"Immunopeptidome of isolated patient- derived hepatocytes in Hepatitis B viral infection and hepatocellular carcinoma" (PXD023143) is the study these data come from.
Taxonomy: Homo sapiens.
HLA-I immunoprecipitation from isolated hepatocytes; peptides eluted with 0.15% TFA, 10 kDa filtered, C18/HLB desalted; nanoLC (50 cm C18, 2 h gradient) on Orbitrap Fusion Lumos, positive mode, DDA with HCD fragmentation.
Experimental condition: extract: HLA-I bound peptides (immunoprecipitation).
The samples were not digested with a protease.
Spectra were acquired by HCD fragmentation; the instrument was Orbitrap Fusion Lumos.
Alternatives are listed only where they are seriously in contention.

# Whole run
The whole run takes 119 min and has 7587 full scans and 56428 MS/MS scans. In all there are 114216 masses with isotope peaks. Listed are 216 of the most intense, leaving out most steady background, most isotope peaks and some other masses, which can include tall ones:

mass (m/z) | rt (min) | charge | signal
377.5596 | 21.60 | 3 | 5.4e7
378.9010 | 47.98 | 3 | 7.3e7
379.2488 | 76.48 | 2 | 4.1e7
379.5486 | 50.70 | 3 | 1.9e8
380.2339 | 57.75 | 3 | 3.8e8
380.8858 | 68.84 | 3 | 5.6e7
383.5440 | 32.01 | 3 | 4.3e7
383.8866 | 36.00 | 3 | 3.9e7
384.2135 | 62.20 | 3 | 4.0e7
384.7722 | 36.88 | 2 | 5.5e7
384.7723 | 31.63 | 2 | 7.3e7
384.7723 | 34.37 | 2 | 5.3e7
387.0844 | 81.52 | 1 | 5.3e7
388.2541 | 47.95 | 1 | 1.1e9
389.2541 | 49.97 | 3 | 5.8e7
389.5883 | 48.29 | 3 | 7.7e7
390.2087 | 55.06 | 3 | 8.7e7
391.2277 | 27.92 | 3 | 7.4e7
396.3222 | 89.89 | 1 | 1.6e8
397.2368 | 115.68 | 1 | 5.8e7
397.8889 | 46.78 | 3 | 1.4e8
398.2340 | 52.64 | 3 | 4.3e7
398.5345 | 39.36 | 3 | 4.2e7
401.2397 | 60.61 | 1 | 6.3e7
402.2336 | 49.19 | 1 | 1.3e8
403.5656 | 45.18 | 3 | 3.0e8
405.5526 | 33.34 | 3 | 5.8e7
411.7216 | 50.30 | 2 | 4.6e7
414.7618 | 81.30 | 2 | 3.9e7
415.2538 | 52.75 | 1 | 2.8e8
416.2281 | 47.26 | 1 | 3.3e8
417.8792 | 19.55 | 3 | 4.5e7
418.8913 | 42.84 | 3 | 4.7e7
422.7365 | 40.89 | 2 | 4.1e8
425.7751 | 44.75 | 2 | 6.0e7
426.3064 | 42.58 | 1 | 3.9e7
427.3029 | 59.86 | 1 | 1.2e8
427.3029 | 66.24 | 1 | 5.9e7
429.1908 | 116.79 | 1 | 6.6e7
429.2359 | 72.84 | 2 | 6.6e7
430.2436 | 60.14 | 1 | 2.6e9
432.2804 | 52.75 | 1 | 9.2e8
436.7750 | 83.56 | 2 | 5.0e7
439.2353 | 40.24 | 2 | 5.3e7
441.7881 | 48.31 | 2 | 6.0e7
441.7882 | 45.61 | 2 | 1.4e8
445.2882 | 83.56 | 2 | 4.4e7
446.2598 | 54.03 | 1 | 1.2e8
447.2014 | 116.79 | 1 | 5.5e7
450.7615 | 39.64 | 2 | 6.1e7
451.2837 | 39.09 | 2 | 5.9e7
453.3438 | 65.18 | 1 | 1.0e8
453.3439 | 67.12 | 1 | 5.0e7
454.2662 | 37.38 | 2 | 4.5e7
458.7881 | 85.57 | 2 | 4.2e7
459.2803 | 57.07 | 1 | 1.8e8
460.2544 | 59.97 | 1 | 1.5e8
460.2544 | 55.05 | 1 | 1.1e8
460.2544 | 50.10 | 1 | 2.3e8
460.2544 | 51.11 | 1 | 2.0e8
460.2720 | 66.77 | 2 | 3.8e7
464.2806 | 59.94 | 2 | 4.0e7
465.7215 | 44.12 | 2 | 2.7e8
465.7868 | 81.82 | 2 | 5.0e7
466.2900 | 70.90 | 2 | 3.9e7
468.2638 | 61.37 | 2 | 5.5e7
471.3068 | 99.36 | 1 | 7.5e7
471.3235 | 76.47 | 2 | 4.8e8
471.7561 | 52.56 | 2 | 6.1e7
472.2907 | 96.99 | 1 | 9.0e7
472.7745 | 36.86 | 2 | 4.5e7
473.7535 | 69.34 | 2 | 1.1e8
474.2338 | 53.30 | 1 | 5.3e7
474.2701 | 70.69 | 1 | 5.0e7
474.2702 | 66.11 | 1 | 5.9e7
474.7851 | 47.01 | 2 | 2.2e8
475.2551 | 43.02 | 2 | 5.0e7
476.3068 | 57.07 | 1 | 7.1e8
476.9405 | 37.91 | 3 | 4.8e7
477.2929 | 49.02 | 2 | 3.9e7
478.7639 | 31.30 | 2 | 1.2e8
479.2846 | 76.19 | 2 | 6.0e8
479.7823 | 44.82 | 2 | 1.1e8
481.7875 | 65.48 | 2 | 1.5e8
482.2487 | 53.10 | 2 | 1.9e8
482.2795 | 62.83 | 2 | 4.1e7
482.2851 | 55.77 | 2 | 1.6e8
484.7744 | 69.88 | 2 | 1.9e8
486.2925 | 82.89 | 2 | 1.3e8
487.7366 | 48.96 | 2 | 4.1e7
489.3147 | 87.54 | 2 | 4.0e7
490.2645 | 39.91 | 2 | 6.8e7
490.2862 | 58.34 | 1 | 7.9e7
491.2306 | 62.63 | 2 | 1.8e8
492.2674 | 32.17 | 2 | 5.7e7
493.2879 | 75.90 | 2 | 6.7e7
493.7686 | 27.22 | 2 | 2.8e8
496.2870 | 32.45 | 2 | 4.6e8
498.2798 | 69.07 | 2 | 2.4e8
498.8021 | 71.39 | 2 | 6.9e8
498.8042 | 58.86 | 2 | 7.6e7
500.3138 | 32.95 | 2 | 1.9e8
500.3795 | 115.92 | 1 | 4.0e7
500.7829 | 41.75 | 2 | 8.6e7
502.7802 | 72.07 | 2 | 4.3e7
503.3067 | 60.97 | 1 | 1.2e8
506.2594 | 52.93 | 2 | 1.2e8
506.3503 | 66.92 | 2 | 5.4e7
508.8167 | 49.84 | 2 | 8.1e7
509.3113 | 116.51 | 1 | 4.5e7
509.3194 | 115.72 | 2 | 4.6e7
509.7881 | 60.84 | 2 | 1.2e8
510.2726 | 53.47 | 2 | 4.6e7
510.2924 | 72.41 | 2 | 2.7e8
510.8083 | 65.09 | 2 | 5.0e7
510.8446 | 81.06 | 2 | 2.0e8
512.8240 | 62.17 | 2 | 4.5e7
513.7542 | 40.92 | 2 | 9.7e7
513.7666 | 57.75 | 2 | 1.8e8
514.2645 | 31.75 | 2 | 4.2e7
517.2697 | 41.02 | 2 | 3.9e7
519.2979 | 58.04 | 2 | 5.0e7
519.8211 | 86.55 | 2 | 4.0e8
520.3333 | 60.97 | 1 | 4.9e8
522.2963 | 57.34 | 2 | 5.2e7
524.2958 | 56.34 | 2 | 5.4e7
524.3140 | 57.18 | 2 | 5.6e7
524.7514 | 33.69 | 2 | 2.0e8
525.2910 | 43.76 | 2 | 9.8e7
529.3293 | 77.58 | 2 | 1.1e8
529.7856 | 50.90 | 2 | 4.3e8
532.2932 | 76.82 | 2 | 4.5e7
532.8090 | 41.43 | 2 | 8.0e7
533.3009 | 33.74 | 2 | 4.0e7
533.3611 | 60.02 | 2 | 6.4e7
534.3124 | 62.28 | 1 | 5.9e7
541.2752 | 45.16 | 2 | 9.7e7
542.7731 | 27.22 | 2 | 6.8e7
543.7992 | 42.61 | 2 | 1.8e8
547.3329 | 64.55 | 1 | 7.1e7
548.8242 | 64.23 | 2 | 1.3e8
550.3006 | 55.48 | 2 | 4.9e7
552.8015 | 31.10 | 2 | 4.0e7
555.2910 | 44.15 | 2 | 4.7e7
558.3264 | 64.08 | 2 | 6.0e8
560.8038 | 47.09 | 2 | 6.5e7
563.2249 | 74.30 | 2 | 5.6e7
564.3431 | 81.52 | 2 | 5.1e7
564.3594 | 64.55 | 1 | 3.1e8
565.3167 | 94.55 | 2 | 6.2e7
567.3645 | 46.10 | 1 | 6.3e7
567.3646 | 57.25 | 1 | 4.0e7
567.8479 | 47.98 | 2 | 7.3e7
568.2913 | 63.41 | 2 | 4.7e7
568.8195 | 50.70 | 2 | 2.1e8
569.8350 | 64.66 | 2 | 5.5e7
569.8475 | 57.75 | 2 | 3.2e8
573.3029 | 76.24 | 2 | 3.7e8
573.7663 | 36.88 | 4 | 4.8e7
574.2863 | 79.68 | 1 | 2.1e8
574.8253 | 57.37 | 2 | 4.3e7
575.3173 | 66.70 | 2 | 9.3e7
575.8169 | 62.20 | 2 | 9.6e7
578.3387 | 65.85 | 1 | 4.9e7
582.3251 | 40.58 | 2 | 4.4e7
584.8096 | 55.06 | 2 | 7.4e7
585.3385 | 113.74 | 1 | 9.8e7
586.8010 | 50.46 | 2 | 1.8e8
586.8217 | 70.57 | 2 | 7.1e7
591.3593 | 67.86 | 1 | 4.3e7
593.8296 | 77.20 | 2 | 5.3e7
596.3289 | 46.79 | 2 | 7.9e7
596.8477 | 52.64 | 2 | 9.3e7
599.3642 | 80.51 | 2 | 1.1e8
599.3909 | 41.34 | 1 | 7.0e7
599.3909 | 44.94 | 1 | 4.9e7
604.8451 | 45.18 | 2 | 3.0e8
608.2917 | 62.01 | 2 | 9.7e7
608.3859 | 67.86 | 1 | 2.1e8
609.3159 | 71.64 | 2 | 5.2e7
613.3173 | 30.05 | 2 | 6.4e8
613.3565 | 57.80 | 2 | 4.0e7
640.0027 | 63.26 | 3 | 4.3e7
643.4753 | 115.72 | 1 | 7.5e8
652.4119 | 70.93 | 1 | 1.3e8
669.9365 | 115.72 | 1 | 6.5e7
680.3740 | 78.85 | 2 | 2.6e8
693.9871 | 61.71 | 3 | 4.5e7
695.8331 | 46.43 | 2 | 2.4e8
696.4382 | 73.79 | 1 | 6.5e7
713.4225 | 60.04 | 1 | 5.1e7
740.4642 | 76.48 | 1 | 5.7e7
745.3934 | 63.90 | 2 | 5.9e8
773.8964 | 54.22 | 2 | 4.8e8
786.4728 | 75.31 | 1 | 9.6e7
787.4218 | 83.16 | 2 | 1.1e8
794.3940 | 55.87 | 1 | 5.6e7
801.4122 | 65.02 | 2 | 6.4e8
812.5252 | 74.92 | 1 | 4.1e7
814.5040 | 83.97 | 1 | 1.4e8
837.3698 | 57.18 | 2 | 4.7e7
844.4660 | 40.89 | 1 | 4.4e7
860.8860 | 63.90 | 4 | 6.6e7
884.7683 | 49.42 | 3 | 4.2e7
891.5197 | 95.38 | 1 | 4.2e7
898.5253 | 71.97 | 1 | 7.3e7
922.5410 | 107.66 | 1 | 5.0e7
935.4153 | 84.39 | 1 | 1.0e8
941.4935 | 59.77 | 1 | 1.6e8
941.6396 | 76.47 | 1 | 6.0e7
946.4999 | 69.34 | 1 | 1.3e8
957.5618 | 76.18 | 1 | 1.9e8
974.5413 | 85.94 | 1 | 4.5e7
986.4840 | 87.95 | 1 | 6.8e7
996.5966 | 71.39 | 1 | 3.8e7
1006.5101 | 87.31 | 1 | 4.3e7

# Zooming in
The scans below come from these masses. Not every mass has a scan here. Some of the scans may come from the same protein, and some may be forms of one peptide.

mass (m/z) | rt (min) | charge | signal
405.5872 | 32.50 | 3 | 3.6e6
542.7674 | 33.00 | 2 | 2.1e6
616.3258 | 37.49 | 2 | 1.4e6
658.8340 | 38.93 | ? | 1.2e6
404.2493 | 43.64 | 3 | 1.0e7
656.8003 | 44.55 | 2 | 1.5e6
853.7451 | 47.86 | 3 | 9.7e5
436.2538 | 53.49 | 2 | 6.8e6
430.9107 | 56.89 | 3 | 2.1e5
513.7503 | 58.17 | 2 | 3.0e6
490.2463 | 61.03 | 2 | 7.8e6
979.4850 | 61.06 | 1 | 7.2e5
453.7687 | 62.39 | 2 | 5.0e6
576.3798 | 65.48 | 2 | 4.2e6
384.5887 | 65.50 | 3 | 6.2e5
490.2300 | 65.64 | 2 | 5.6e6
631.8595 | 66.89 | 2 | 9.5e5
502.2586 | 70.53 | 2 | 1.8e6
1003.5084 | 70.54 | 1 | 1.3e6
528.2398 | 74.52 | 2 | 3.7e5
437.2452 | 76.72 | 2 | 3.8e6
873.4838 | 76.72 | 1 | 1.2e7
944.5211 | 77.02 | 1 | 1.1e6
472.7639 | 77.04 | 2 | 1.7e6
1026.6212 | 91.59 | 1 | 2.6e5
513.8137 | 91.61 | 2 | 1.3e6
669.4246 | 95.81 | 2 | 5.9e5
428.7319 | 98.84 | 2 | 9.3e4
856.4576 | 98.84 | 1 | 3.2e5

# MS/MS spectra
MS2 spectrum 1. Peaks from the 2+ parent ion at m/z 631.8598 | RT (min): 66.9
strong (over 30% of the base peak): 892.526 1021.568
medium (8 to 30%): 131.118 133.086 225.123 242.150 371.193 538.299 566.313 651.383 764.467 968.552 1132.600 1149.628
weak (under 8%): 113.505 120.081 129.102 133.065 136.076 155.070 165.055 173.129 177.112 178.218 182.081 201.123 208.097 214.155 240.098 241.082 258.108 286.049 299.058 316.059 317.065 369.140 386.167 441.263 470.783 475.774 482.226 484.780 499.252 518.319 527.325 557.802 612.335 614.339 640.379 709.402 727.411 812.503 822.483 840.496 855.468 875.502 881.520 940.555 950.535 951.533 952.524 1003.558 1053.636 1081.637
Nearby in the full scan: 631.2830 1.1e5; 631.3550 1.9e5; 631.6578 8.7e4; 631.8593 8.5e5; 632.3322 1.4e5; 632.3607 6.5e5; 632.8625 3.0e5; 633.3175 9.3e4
Hits:
1. IQEQLIRSLY, 99%
Assignments: {"136.076": "imm. Y", "173.129": "internal SL-CO", "182.081": "y(1)", "201.123": "internal SL", "214.155": "a(2)", "225.123": "b(2)-NH3", "240.098": "internal QE-H2O", "242.150": "b(2)", "258.108": "internal QE", "371.193": "b(3)", "386.167": "internal QEQ", "441.263": "b(7)++", "475.774": "b(8)-H2O++", "482.226": "b(4)-NH3", "484.780": "b(8)++", "499.252": "b(4)", "538.299": "y(4)", "566.313": "y(9)-H2O++", "612.335": "b(5)", "651.383": "y(5)", "764.467": "y(6)", "875.502": "y(7)-NH3", "881.520": "b(7)", "892.526": "y(7)", "940.555": "a(8)", "950.535": "b(8)-H2O", "951.533": "b(8)-NH3", "968.552": "b(8)", "1003.558": "y(8)-H2O", "1021.568": "y(8)", "1053.636": "a(9)", "1081.637": "b(9)", "1132.600": "y(9)-NH3", "1149.628": "y(9)"}

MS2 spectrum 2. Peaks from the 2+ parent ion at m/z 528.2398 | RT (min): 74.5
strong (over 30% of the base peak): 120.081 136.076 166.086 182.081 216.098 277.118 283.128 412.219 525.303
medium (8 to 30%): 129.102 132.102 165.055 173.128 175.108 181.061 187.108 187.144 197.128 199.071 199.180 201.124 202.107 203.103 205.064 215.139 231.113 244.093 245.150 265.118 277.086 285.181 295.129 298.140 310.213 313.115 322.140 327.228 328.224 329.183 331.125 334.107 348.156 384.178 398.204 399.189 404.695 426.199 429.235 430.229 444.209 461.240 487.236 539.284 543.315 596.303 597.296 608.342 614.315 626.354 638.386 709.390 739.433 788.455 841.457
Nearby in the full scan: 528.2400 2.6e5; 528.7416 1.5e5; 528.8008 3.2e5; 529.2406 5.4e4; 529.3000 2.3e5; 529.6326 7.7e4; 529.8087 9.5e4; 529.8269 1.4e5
Hits:
1. QDSLLGM(ox)EF, 99%
Assignments: {"120.081": "imm. F", "166.086": "y(1)", "216.098": "a(2)", "244.093": "b(2)", "277.118": "y(2)-H2O", "295.129": "y(2)", "313.115": "b(3)-H2O", "331.125": "b(3)", "334.107": "internal GM(ox)E", "426.199": "b(4)-H2O", "429.235": "internal DSLL", "444.209": "b(4)", "539.284": "b(5)-H2O", "596.303": "b(6)-H2O", "614.315": "b(6)"}

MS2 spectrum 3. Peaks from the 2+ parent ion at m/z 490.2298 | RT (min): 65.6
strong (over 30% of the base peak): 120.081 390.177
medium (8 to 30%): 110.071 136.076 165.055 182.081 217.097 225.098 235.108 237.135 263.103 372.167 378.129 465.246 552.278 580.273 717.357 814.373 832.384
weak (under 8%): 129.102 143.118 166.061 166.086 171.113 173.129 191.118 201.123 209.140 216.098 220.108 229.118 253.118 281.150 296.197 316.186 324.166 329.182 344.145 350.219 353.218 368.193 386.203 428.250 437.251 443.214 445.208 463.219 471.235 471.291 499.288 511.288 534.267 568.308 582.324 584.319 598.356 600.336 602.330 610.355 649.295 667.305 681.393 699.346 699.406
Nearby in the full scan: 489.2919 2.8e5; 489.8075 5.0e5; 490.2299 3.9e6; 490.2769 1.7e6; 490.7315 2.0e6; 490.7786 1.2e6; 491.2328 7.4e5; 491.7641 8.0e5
Hits:
1. FDDIVHSF, 99%
Assignments: {"110.071": "imm. H", "120.081": "imm. F", "166.086": "y(1)", "201.123": "internal DI-CO", "209.140": "internal VH-CO", "225.098": "internal HS", "229.118": "internal DI", "235.108": "a(2)", "237.135": "internal VH", "253.118": "y(2)", "263.103": "b(2)", "324.166": "internal VHS", "344.145": "internal DDI", "350.219": "internal IVH", "372.167": "y(3)-H2O", "378.129": "b(3)", "390.177": "y(3)", "437.251": "internal IVHS", "443.214": "internal DDIV", "465.246": "internal DIVH", "471.235": "y(4)-H2O", "584.319": "y(5)-H2O", "602.330": "y(5)", "699.346": "y(6)-H2O", "717.357": "y(6)", "814.373": "b(7)", "832.384": "y(7)"}

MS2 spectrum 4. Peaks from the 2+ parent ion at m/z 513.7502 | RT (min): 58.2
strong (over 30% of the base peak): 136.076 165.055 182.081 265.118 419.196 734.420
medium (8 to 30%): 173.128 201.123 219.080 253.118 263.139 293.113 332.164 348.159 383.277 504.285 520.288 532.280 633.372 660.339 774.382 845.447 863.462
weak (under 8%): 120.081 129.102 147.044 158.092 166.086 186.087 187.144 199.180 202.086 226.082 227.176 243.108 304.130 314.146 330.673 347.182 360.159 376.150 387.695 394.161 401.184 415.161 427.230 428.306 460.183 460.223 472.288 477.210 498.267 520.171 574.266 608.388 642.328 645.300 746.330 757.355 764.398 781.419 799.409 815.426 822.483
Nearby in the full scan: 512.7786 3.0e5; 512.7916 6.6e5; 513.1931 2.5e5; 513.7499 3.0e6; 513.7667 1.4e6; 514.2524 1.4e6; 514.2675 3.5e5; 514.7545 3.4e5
Hits:
1. SLM(ox)ALQNAY, 99%
Assignments: {"136.076": "imm. Y", "173.128": "a(2)", "182.081": "y(1)", "201.123": "b(2)", "253.118": "y(2)", "314.146": "internal QNA", "332.164": "internal LM(ox)A", "348.159": "b(3)", "401.184": "b(4)-H2O", "419.196": "b(4)", "427.230": "internal ALQN", "460.223": "internal M(ox)ALQ", "477.210": "y(4)-H2O", "504.285": "a(5)", "532.280": "b(5)", "642.328": "b(6)-H2O", "660.339": "b(6)", "757.355": "b(7)-NH3", "774.382": "b(7)", "781.419": "b(8)-CH4SO"}
Looks chimeric with: YETLTRPF (2+), giving y(1) 166.086, y(2) 263.139, b(2) 293.113, b(3) 394.161, y(4) 520.288, y(5) 633.372, y(6) 734.420, b(6) 764.398, y(7) 863.462

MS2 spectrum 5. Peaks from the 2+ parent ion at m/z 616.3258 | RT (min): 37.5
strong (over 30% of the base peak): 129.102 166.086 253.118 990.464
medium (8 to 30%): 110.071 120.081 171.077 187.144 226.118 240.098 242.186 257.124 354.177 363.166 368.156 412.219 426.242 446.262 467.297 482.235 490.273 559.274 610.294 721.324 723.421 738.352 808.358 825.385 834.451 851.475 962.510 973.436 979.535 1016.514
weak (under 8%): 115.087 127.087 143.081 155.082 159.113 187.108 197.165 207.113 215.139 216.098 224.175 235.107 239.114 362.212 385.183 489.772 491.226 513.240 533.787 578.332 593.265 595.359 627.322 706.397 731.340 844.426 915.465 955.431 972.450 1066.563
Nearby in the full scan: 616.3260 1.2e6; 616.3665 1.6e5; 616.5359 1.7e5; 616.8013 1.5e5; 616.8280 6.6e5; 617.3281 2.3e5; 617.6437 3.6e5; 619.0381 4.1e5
Hits:
1. KLPQQQQQSF, 99%
Assignments: {"120.081": "imm. F", "166.086": "y(1)", "216.098": "internal QS", "224.175": "b(2)-H2O", "226.118": "internal PQ", "235.107": "y(2)-H2O", "242.186": "b(2)", "253.118": "y(2)", "257.124": "internal QQ", "354.177": "internal PQQ", "362.212": "b(6)++", "363.166": "y(3)-H2O", "385.183": "internal QQQ", "426.242": "b(7)++", "467.297": "b(4)", "482.235": "internal PQQQ", "490.273": "b(8)++", "491.226": "y(4)-H2O", "513.240": "internal QQQQ", "533.787": "b(9)++", "578.332": "b(5)-NH3", "595.359": "b(5)", "610.294": "internal PQQQQ", "706.397": "b(6)-NH3", "723.421": "b(6)", "738.352": "internal PQQQQQ", "834.451": "b(7)-NH3", "851.475": "b(7)", "962.510": "b(8)-NH3", "972.450": "y(8)-H2O", "973.436": "y(8)-NH3", "979.535": "b(8)", "990.464": "y(8)", "1066.563": "b(9)"}

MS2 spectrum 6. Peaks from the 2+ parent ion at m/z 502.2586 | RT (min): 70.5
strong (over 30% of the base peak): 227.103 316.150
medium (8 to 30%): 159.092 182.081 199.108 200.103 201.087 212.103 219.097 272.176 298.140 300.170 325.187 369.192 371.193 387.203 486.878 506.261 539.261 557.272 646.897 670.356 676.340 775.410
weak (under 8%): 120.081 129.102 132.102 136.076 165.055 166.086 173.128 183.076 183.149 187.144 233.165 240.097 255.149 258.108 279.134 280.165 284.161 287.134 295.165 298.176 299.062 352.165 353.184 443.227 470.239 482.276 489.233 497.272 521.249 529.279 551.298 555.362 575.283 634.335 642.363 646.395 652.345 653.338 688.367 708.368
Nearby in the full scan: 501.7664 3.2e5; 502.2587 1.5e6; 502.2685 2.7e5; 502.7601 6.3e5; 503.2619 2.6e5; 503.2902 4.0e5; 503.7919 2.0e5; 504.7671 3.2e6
Hits:
1. WLSTSIPEA, 99%
Assignments: {"159.092": "imm. W", "199.108": "internal PE-CO", "201.087": "y(2)-H2O", "219.097": "y(2)", "227.103": "internal PE", "272.176": "a(2)", "280.165": "internal SIP-H2O", "298.140": "y(3)-H2O", "298.176": "internal SIP", "300.170": "b(2)", "316.150": "y(3)", "369.192": "b(3)-H2O", "387.203": "b(3)", "470.239": "b(4)-H2O", "557.272": "b(5)-H2O", "575.283": "b(5)", "670.356": "b(6)-H2O", "688.367": "b(6)"}
Looks chimeric with: AQSPIPNLY (2+), giving y(1) 182.081, b(2) 200.103, b(3) 287.134, y(2) 295.165, b(5) 497.272, y(4) 506.261, b(7) 708.368

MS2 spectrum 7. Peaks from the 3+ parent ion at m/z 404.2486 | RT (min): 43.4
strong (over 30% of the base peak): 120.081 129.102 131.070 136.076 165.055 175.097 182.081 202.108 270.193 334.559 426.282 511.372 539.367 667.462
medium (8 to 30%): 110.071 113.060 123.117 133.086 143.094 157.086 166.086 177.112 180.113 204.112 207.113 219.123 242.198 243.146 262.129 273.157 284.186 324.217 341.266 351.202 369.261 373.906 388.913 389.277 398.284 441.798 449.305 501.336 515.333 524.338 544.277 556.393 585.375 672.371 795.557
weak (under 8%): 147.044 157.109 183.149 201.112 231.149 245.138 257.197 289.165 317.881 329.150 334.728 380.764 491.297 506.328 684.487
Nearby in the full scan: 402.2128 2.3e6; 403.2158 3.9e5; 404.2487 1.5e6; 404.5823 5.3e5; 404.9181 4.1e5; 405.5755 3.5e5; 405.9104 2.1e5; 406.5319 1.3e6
Hits:
1. RLVGLKKSFY, 99%
Assignments: {"120.081": "imm. F", "136.076": "imm. Y", "182.081": "y(1)", "242.198": "a(2)", "257.197": "internal KK", "270.193": "b(2)", "329.150": "y(2)", "341.266": "a(3)", "369.261": "b(3)", "389.277": "b(7)-H2O++", "398.284": "b(7)++", "426.282": "b(4)", "441.798": "b(8)++", "491.297": "internal KKSF", "506.328": "b(9)-H2O++", "511.372": "a(5)", "515.333": "b(9)++", "539.367": "b(5)", "544.277": "y(4)", "667.462": "b(6)", "672.371": "y(5)", "795.557": "b(7)"}

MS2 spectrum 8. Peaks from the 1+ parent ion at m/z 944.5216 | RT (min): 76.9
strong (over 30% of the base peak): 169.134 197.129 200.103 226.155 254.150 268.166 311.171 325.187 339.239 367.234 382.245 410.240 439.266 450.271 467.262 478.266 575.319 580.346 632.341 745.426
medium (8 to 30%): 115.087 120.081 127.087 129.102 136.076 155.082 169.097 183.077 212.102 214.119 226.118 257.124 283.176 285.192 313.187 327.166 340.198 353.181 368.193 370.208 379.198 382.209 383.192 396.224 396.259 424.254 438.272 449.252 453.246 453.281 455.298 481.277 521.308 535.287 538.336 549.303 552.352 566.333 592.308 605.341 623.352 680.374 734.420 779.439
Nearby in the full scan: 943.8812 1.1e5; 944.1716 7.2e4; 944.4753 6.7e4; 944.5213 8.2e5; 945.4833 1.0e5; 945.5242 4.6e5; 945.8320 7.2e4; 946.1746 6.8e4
Hits:
1. AQLGPVGGVF, 99%
Assignments: {"120.081": "imm. F", "200.103": "b(2)", "214.119": "internal VGG", "254.150": "internal GPV", "268.166": "internal LGP", "285.192": "a(3)", "311.171": "internal GPVG", "313.187": "b(3)", "367.234": "internal LGPV", "370.208": "b(4)", "379.198": "y(4)", "396.224": "internal QLGP", "410.240": "internal PVGGV", "439.266": "a(5)", "449.252": "b(5)-H2O", "467.262": "b(5)", "478.266": "y(5)", "538.336": "a(6)", "549.303": "b(6)-NH3", "566.333": "b(6)", "575.319": "y(6)", "605.341": "b(7)-H2O", "623.352": "b(7)", "632.341": "y(7)", "680.374": "b(8)", "745.426": "y(8)", "779.439": "b(9)"}

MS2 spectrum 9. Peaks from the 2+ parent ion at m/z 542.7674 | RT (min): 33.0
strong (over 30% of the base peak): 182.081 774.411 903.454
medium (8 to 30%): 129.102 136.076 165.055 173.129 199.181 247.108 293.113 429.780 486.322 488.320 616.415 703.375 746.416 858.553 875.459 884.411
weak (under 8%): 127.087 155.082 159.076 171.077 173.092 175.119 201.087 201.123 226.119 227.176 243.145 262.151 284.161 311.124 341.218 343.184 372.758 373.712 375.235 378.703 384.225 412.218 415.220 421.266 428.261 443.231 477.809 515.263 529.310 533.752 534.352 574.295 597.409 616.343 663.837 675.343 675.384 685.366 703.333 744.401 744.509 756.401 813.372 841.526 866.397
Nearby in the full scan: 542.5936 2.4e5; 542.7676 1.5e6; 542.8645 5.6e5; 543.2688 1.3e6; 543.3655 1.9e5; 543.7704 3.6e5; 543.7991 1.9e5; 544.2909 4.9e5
Hits:
1. SLARTSSAEY, 99%
Assignments: {"136.076": "imm. Y", "159.076": "internal SA", "173.092": "internal AE-CO", "173.129": "a(2)", "182.081": "y(1)", "201.087": "internal AE", "201.123": "b(2)", "293.113": "y(2)-H2O", "311.124": "y(2)", "343.184": "b(7)-H2O++", "378.703": "b(8)-H2O++", "428.261": "b(4)", "529.310": "b(5)", "616.343": "b(6)", "685.366": "b(7)-H2O", "703.375": "b(7)", "746.416": "a(8)", "756.401": "b(8)-H2O", "774.411": "b(8)", "813.372": "y(7)", "866.397": "y(8)-H2O", "875.459": "a(9)", "884.411": "y(8)", "903.454": "b(9)"}

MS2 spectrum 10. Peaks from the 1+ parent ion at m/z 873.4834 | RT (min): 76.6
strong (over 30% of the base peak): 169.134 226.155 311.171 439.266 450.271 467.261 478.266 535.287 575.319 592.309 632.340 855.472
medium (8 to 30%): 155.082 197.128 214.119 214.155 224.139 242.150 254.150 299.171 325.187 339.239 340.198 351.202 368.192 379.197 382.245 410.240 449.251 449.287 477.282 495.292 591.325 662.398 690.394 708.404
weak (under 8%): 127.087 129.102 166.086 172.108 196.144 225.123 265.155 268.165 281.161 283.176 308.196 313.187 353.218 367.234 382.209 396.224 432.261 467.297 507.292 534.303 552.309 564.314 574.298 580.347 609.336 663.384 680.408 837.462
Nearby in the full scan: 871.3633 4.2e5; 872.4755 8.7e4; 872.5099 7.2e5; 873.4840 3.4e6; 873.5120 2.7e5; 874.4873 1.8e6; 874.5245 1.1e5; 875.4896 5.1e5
Against scan 8, the neutral mass is about 71.04 Da lighter. Shared peaks include scan 8's y(4), y(5), y(6) and y(7). Shifted by that mass: that scan's b(3) to 242.150 (b(2) here), b(4) to 299.171 (b(3) here), b(5) to 396.224 (b(4) here), b(6) to 495.292 (b(5) here), b(7) to 552.309 (b(6) here).
Hits:
1. QLGPVGGVF, 99%
Assignments: {"166.086": "y(1)", "214.119": "internal VGG", "214.155": "a(2)", "242.150": "b(2)", "254.150": "internal GPV", "265.155": "y(2)", "268.165": "internal LGP", "299.171": "b(3)", "311.171": "internal GPVG", "313.187": "internal VGGV", "367.234": "internal LGPV", "379.197": "y(4)", "396.224": "b(4)", "410.240": "internal PVGGV", "467.297": "a(5)", "477.282": "b(5)-H2O", "478.266": "y(5)", "495.292": "b(5)", "534.303": "b(6)-H2O", "535.287": "b(6)-NH3", "552.309": "b(6)", "575.319": "y(6)", "591.325": "b(7)-H2O", "592.309": "b(7)-NH3", "609.336": "b(7)", "632.340": "y(7)", "680.408": "a(8)", "690.394": "b(8)-H2O", "708.404": "b(8)", "855.472": "parent-H2O"}

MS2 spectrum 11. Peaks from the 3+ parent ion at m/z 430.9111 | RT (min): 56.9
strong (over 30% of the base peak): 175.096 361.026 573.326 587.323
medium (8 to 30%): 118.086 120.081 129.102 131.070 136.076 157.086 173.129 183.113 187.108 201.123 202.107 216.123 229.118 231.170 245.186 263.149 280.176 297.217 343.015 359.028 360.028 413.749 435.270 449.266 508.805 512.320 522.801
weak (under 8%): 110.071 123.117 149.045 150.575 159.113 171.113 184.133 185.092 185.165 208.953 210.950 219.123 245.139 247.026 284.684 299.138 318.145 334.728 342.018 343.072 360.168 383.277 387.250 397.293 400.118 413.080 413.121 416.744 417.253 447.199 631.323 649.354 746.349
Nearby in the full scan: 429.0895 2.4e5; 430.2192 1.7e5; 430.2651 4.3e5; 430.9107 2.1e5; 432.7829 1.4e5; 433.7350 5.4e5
Hits:
1. RLLEASRAFEV, 95%
Assignments: {"118.086": "y(1)", "120.081": "imm. F", "229.118": "y(2)-H2O", "383.277": "b(3)", "413.749": "b(7)++", "449.266": "b(8)++", "512.320": "b(4)", "522.801": "b(9)++", "587.323": "b(10)++"}

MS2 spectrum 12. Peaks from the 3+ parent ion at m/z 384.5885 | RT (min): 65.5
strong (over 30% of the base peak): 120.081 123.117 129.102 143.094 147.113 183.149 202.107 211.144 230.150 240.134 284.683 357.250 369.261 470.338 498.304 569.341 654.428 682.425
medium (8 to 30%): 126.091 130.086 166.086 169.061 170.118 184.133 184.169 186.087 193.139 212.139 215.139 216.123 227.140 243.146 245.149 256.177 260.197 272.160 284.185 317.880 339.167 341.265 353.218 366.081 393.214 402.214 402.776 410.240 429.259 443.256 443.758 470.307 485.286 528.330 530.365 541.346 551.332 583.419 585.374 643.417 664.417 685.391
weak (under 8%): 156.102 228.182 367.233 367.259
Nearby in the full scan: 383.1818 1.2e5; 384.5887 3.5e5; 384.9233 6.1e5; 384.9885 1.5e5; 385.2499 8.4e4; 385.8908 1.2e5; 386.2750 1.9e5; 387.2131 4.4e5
Hits:
1. RVLEALLPLK, 99%
Assignments: {"120.081": "b(2)-NH3++", "129.102": "y(1)-H2O", "130.086": "y(1)-NH3", "147.113": "y(1)", "228.182": "a(2)", "256.177": "b(2)", "260.197": "y(2)", "341.265": "a(3)", "357.250": "y(3)", "369.261": "b(3)", "470.307": "a(4)", "470.338": "y(4)", "498.304": "b(4)", "541.346": "a(5)", "551.332": "b(5)-H2O", "569.341": "b(5)", "583.419": "y(5)", "654.428": "a(6)", "664.417": "b(6)-H2O", "682.425": "b(6)"}

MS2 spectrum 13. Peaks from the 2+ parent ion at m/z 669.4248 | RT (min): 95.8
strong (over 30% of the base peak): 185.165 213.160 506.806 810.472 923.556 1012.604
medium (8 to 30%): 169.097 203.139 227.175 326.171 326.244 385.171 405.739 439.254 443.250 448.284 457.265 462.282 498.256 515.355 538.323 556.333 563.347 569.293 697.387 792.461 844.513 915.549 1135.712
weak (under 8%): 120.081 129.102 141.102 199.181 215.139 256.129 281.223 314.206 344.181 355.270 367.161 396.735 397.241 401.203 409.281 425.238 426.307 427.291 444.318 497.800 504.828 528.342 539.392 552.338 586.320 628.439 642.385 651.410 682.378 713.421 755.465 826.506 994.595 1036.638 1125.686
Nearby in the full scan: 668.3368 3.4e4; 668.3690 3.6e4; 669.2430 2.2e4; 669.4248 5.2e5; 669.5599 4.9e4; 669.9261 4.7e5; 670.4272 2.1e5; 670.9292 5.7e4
Hits:
1. VLLPASEIAKLLA, 99%
Assignments: {"141.102": "internal PA-CO", "169.097": "internal PA", "185.165": "a(2)", "199.181": "internal LL-CO", "203.139": "y(2)", "213.160": "b(2)", "227.175": "internal LL", "256.129": "internal PAS", "326.244": "b(3)", "355.270": "internal KLL", "385.171": "internal PASE", "401.203": "internal ASEI", "426.307": "y(4)-H2O", "427.291": "y(4)-NH3", "444.318": "y(4)", "497.800": "y(10)-H2O++", "498.256": "internal PASEI", "506.806": "y(10)++", "515.355": "y(5)", "563.347": "y(11)++", "569.293": "internal PASEIA", "628.439": "y(6)", "826.506": "y(8)-H2O", "844.513": "y(8)", "915.549": "y(9)", "994.595": "y(10)-H2O", "1012.604": "y(10)", "1125.686": "y(11)", "1135.712": "b(11)"}

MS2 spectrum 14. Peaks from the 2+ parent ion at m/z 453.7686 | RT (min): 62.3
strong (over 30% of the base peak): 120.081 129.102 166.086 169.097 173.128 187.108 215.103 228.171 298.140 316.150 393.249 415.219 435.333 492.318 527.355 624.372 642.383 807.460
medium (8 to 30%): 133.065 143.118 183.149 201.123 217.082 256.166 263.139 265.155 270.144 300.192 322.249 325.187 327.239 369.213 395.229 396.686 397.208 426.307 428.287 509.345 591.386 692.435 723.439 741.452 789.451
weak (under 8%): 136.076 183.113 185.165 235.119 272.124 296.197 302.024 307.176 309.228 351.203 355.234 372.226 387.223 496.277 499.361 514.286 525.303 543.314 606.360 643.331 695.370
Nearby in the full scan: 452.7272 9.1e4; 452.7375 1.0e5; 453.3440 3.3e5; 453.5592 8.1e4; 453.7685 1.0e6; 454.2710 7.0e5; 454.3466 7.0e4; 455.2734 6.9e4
Hits:
1. VDTVVKVF, 99%
Assignments: {"120.081": "imm. F", "166.086": "y(1)", "173.128": "internal TV-CO", "183.113": "internal TV-H2O", "187.108": "a(2)", "201.123": "internal TV", "215.103": "b(2)", "217.082": "internal DT", "228.171": "internal VK", "265.155": "y(2)", "296.197": "y(5)++", "298.140": "b(3)-H2O", "300.192": "internal TVV", "316.150": "b(3)", "327.239": "internal VVK", "387.223": "a(4)", "393.249": "y(3)", "395.229": "y(7)-H2O++", "397.208": "b(4)-H2O", "415.219": "b(4)", "426.307": "internal VVKV", "428.287": "internal TVVK", "492.318": "y(4)", "496.277": "b(5)-H2O", "514.286": "b(5)", "591.386": "y(5)", "624.372": "b(6)-H2O", "642.383": "b(6)", "692.435": "y(6)", "723.439": "b(7)-H2O", "741.452": "b(7)", "789.451": "y(7)-H2O", "807.460": "y(7)"}

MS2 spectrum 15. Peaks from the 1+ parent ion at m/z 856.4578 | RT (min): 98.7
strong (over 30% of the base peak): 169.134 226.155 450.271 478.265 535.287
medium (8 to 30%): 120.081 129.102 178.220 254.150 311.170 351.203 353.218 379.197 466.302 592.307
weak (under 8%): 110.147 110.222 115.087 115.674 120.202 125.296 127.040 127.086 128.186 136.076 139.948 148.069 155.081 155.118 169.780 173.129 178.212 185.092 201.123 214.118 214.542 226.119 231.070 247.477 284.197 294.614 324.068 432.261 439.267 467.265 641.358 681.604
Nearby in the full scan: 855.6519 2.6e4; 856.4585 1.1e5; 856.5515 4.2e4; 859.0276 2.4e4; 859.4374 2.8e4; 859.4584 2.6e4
Relative to scan 10, this peptide measures about 17.03 Da lighter. Moved by the same mass: that scan's b(4) to 379.197, b(5) to 478.265, b(6) to 535.287, b(7) to 592.307.
Hits:
1. (pyro)-QLGPVGGVF, 95%
Assignments: {"120.081": "imm. F", "214.118": "internal VGG", "254.150": "a(3)", "311.170": "internal GPVG", "351.203": "a(4)", "379.197": "b(4)", "450.271": "a(5)", "478.265": "b(5)", "535.287": "b(6)", "592.307": "b(7)"}

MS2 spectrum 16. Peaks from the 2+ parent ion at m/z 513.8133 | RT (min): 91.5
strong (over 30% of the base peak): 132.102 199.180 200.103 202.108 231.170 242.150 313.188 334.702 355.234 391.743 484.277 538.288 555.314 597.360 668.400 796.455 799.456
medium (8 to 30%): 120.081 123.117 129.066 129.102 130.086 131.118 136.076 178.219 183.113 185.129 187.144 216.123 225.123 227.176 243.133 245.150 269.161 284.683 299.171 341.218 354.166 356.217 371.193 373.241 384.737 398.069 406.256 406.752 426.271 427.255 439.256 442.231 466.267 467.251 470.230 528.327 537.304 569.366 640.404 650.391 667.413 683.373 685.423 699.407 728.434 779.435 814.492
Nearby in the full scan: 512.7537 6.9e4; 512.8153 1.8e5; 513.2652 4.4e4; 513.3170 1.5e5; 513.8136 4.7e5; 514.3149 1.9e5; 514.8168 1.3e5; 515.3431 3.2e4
Hits:
1. LQLELAQVL, 99%
Assignments: {"132.102": "y(1)", "225.123": "b(2)-NH3", "231.170": "y(2)", "242.150": "b(2)", "299.171": "internal AQV", "313.188": "internal LAQ", "341.218": "y(3)-H2O", "355.234": "b(3)", "356.217": "internal LEL", "371.193": "internal QLE", "427.255": "internal LELA", "442.231": "internal ELAQ", "466.267": "b(4)-H2O", "467.251": "b(4)-NH3", "484.277": "b(4)", "569.366": "a(5)", "597.360": "b(5)", "640.404": "a(6)", "650.391": "b(6)-H2O", "668.400": "b(6)", "779.435": "b(7)-NH3", "796.455": "b(7)"}

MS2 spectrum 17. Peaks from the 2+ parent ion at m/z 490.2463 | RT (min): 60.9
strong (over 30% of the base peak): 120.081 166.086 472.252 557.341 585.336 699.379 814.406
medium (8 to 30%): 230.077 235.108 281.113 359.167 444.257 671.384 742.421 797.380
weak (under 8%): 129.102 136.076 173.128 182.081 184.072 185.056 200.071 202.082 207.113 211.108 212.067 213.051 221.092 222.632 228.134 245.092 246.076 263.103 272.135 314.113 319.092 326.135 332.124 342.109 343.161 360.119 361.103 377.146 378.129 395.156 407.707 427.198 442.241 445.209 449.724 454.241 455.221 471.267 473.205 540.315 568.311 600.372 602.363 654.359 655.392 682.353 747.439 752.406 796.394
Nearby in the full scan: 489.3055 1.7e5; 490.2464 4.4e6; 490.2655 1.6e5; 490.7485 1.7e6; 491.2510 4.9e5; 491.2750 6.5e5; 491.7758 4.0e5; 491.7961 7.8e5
Hits:
1. RDSIINDF, 99%
Assignments: {"120.081": "imm. F", "166.086": "y(1)", "202.082": "internal ND-CO", "228.134": "internal IN", "230.077": "internal ND", "263.103": "y(2)-H2O", "272.135": "b(2)", "281.113": "y(2)", "343.161": "internal IND", "359.167": "b(3)", "377.146": "y(3)-H2O", "378.129": "y(3)-NH3", "395.156": "y(3)", "407.707": "b(7)++", "444.257": "a(4)", "454.241": "b(4)-H2O", "455.221": "b(4)-NH3", "472.252": "b(4)", "557.341": "a(5)", "568.311": "b(5)-NH3", "585.336": "b(5)", "671.384": "a(6)", "682.353": "b(6)-NH3", "699.379": "b(6)", "796.394": "b(7)-H2O", "797.380": "b(7)-NH3", "814.406": "b(7)"}

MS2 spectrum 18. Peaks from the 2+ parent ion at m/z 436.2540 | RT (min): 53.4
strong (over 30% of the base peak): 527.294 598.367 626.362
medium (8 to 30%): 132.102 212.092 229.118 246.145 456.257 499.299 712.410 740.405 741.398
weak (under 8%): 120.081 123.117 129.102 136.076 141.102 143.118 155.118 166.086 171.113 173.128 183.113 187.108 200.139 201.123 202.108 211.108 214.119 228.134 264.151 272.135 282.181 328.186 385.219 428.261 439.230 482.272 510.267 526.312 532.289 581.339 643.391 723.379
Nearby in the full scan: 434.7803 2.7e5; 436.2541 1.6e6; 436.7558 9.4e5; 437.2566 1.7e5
Hits:
1. RDLAAVNL, 99%
Assignments: {"132.102": "y(1)", "143.118": "internal AV-CO", "171.113": "internal AV", "214.119": "internal VN", "228.134": "y(2)-H2O", "229.118": "y(2)-NH3", "246.145": "y(2)", "264.151": "b(5)++", "272.135": "b(2)", "328.186": "y(3)-NH3", "385.219": "b(3)", "428.261": "a(4)", "439.230": "b(4)-NH3", "456.257": "b(4)", "499.299": "a(5)", "510.267": "b(5)-NH3", "527.294": "b(5)", "598.367": "a(6)", "626.362": "b(6)", "712.410": "a(7)", "723.379": "b(7)-NH3", "740.405": "b(7)"}

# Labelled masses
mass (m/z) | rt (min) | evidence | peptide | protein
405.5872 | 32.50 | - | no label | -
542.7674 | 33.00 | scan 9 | SLARTSSAEY | FASN
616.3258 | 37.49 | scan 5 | KLPQQQQQSF | PROX1
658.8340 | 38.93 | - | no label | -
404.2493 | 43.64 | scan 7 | RLVGLKKSFY | FASN
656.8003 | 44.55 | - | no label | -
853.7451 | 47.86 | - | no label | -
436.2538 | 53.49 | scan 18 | RDLAAVNL | FASN
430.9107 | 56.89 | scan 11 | RLLEASRAFEV | FASN
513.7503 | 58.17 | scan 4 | SLM(ox)ALQNAY | FASN
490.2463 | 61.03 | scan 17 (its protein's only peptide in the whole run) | RDSIINDF | DDX46 (rests on one peptide)
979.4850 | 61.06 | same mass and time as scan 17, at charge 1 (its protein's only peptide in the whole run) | RDSIINDF | DDX46 (rests on one peptide)
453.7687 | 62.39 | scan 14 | VDTVVKVF | PROX1
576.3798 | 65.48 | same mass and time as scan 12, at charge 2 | RVLEALLPLK | FASN
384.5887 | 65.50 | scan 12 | RVLEALLPLK | FASN
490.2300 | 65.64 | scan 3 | FDDIVHSF | FASN
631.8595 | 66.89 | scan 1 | IQEQLIRSLY | FASN
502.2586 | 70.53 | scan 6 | WLSTSIPEA | FASN
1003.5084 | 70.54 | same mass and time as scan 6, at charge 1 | WLSTSIPEA | FASN
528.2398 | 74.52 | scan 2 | QDSLLGM(ox)EF | FASN
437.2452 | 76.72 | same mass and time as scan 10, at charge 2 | QLGPVGGVF | FASN
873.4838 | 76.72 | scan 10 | QLGPVGGVF | FASN
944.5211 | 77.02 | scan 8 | AQLGPVGGVF | FASN
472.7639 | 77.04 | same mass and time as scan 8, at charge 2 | AQLGPVGGVF | FASN
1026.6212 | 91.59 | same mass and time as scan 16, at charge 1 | LQLELAQVL | FASN
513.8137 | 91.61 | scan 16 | LQLELAQVL | FASN
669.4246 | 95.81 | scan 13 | VLLPASEIAKLLA | KLHL5
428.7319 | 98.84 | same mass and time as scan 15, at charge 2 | (pyro)-QLGPVGGVF | FASN
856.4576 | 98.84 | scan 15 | (pyro)-QLGPVGGVF | FASN

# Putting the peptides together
- Scans 1, 2, 3, 4, 6, 7, 8, 9, 10, 11, 12, 15, 16 and 18: 13 peptides of Fatty acid synthase (FASN, P49327). These scans cover residues 164-172, 268-277, 546-553, 712-720, 725-734, 936-946, 1194-1202, 1387-1396, 1595-1603, 1960-1969, 2138-2145 and 2382-2391 of its 2511 residues.
- Scans 5 and 14: 2 peptides of Prospero homeobox protein 1 (PROX1, Q92786). These scans cover residues 212-221 and 364-371 of its 737 residues.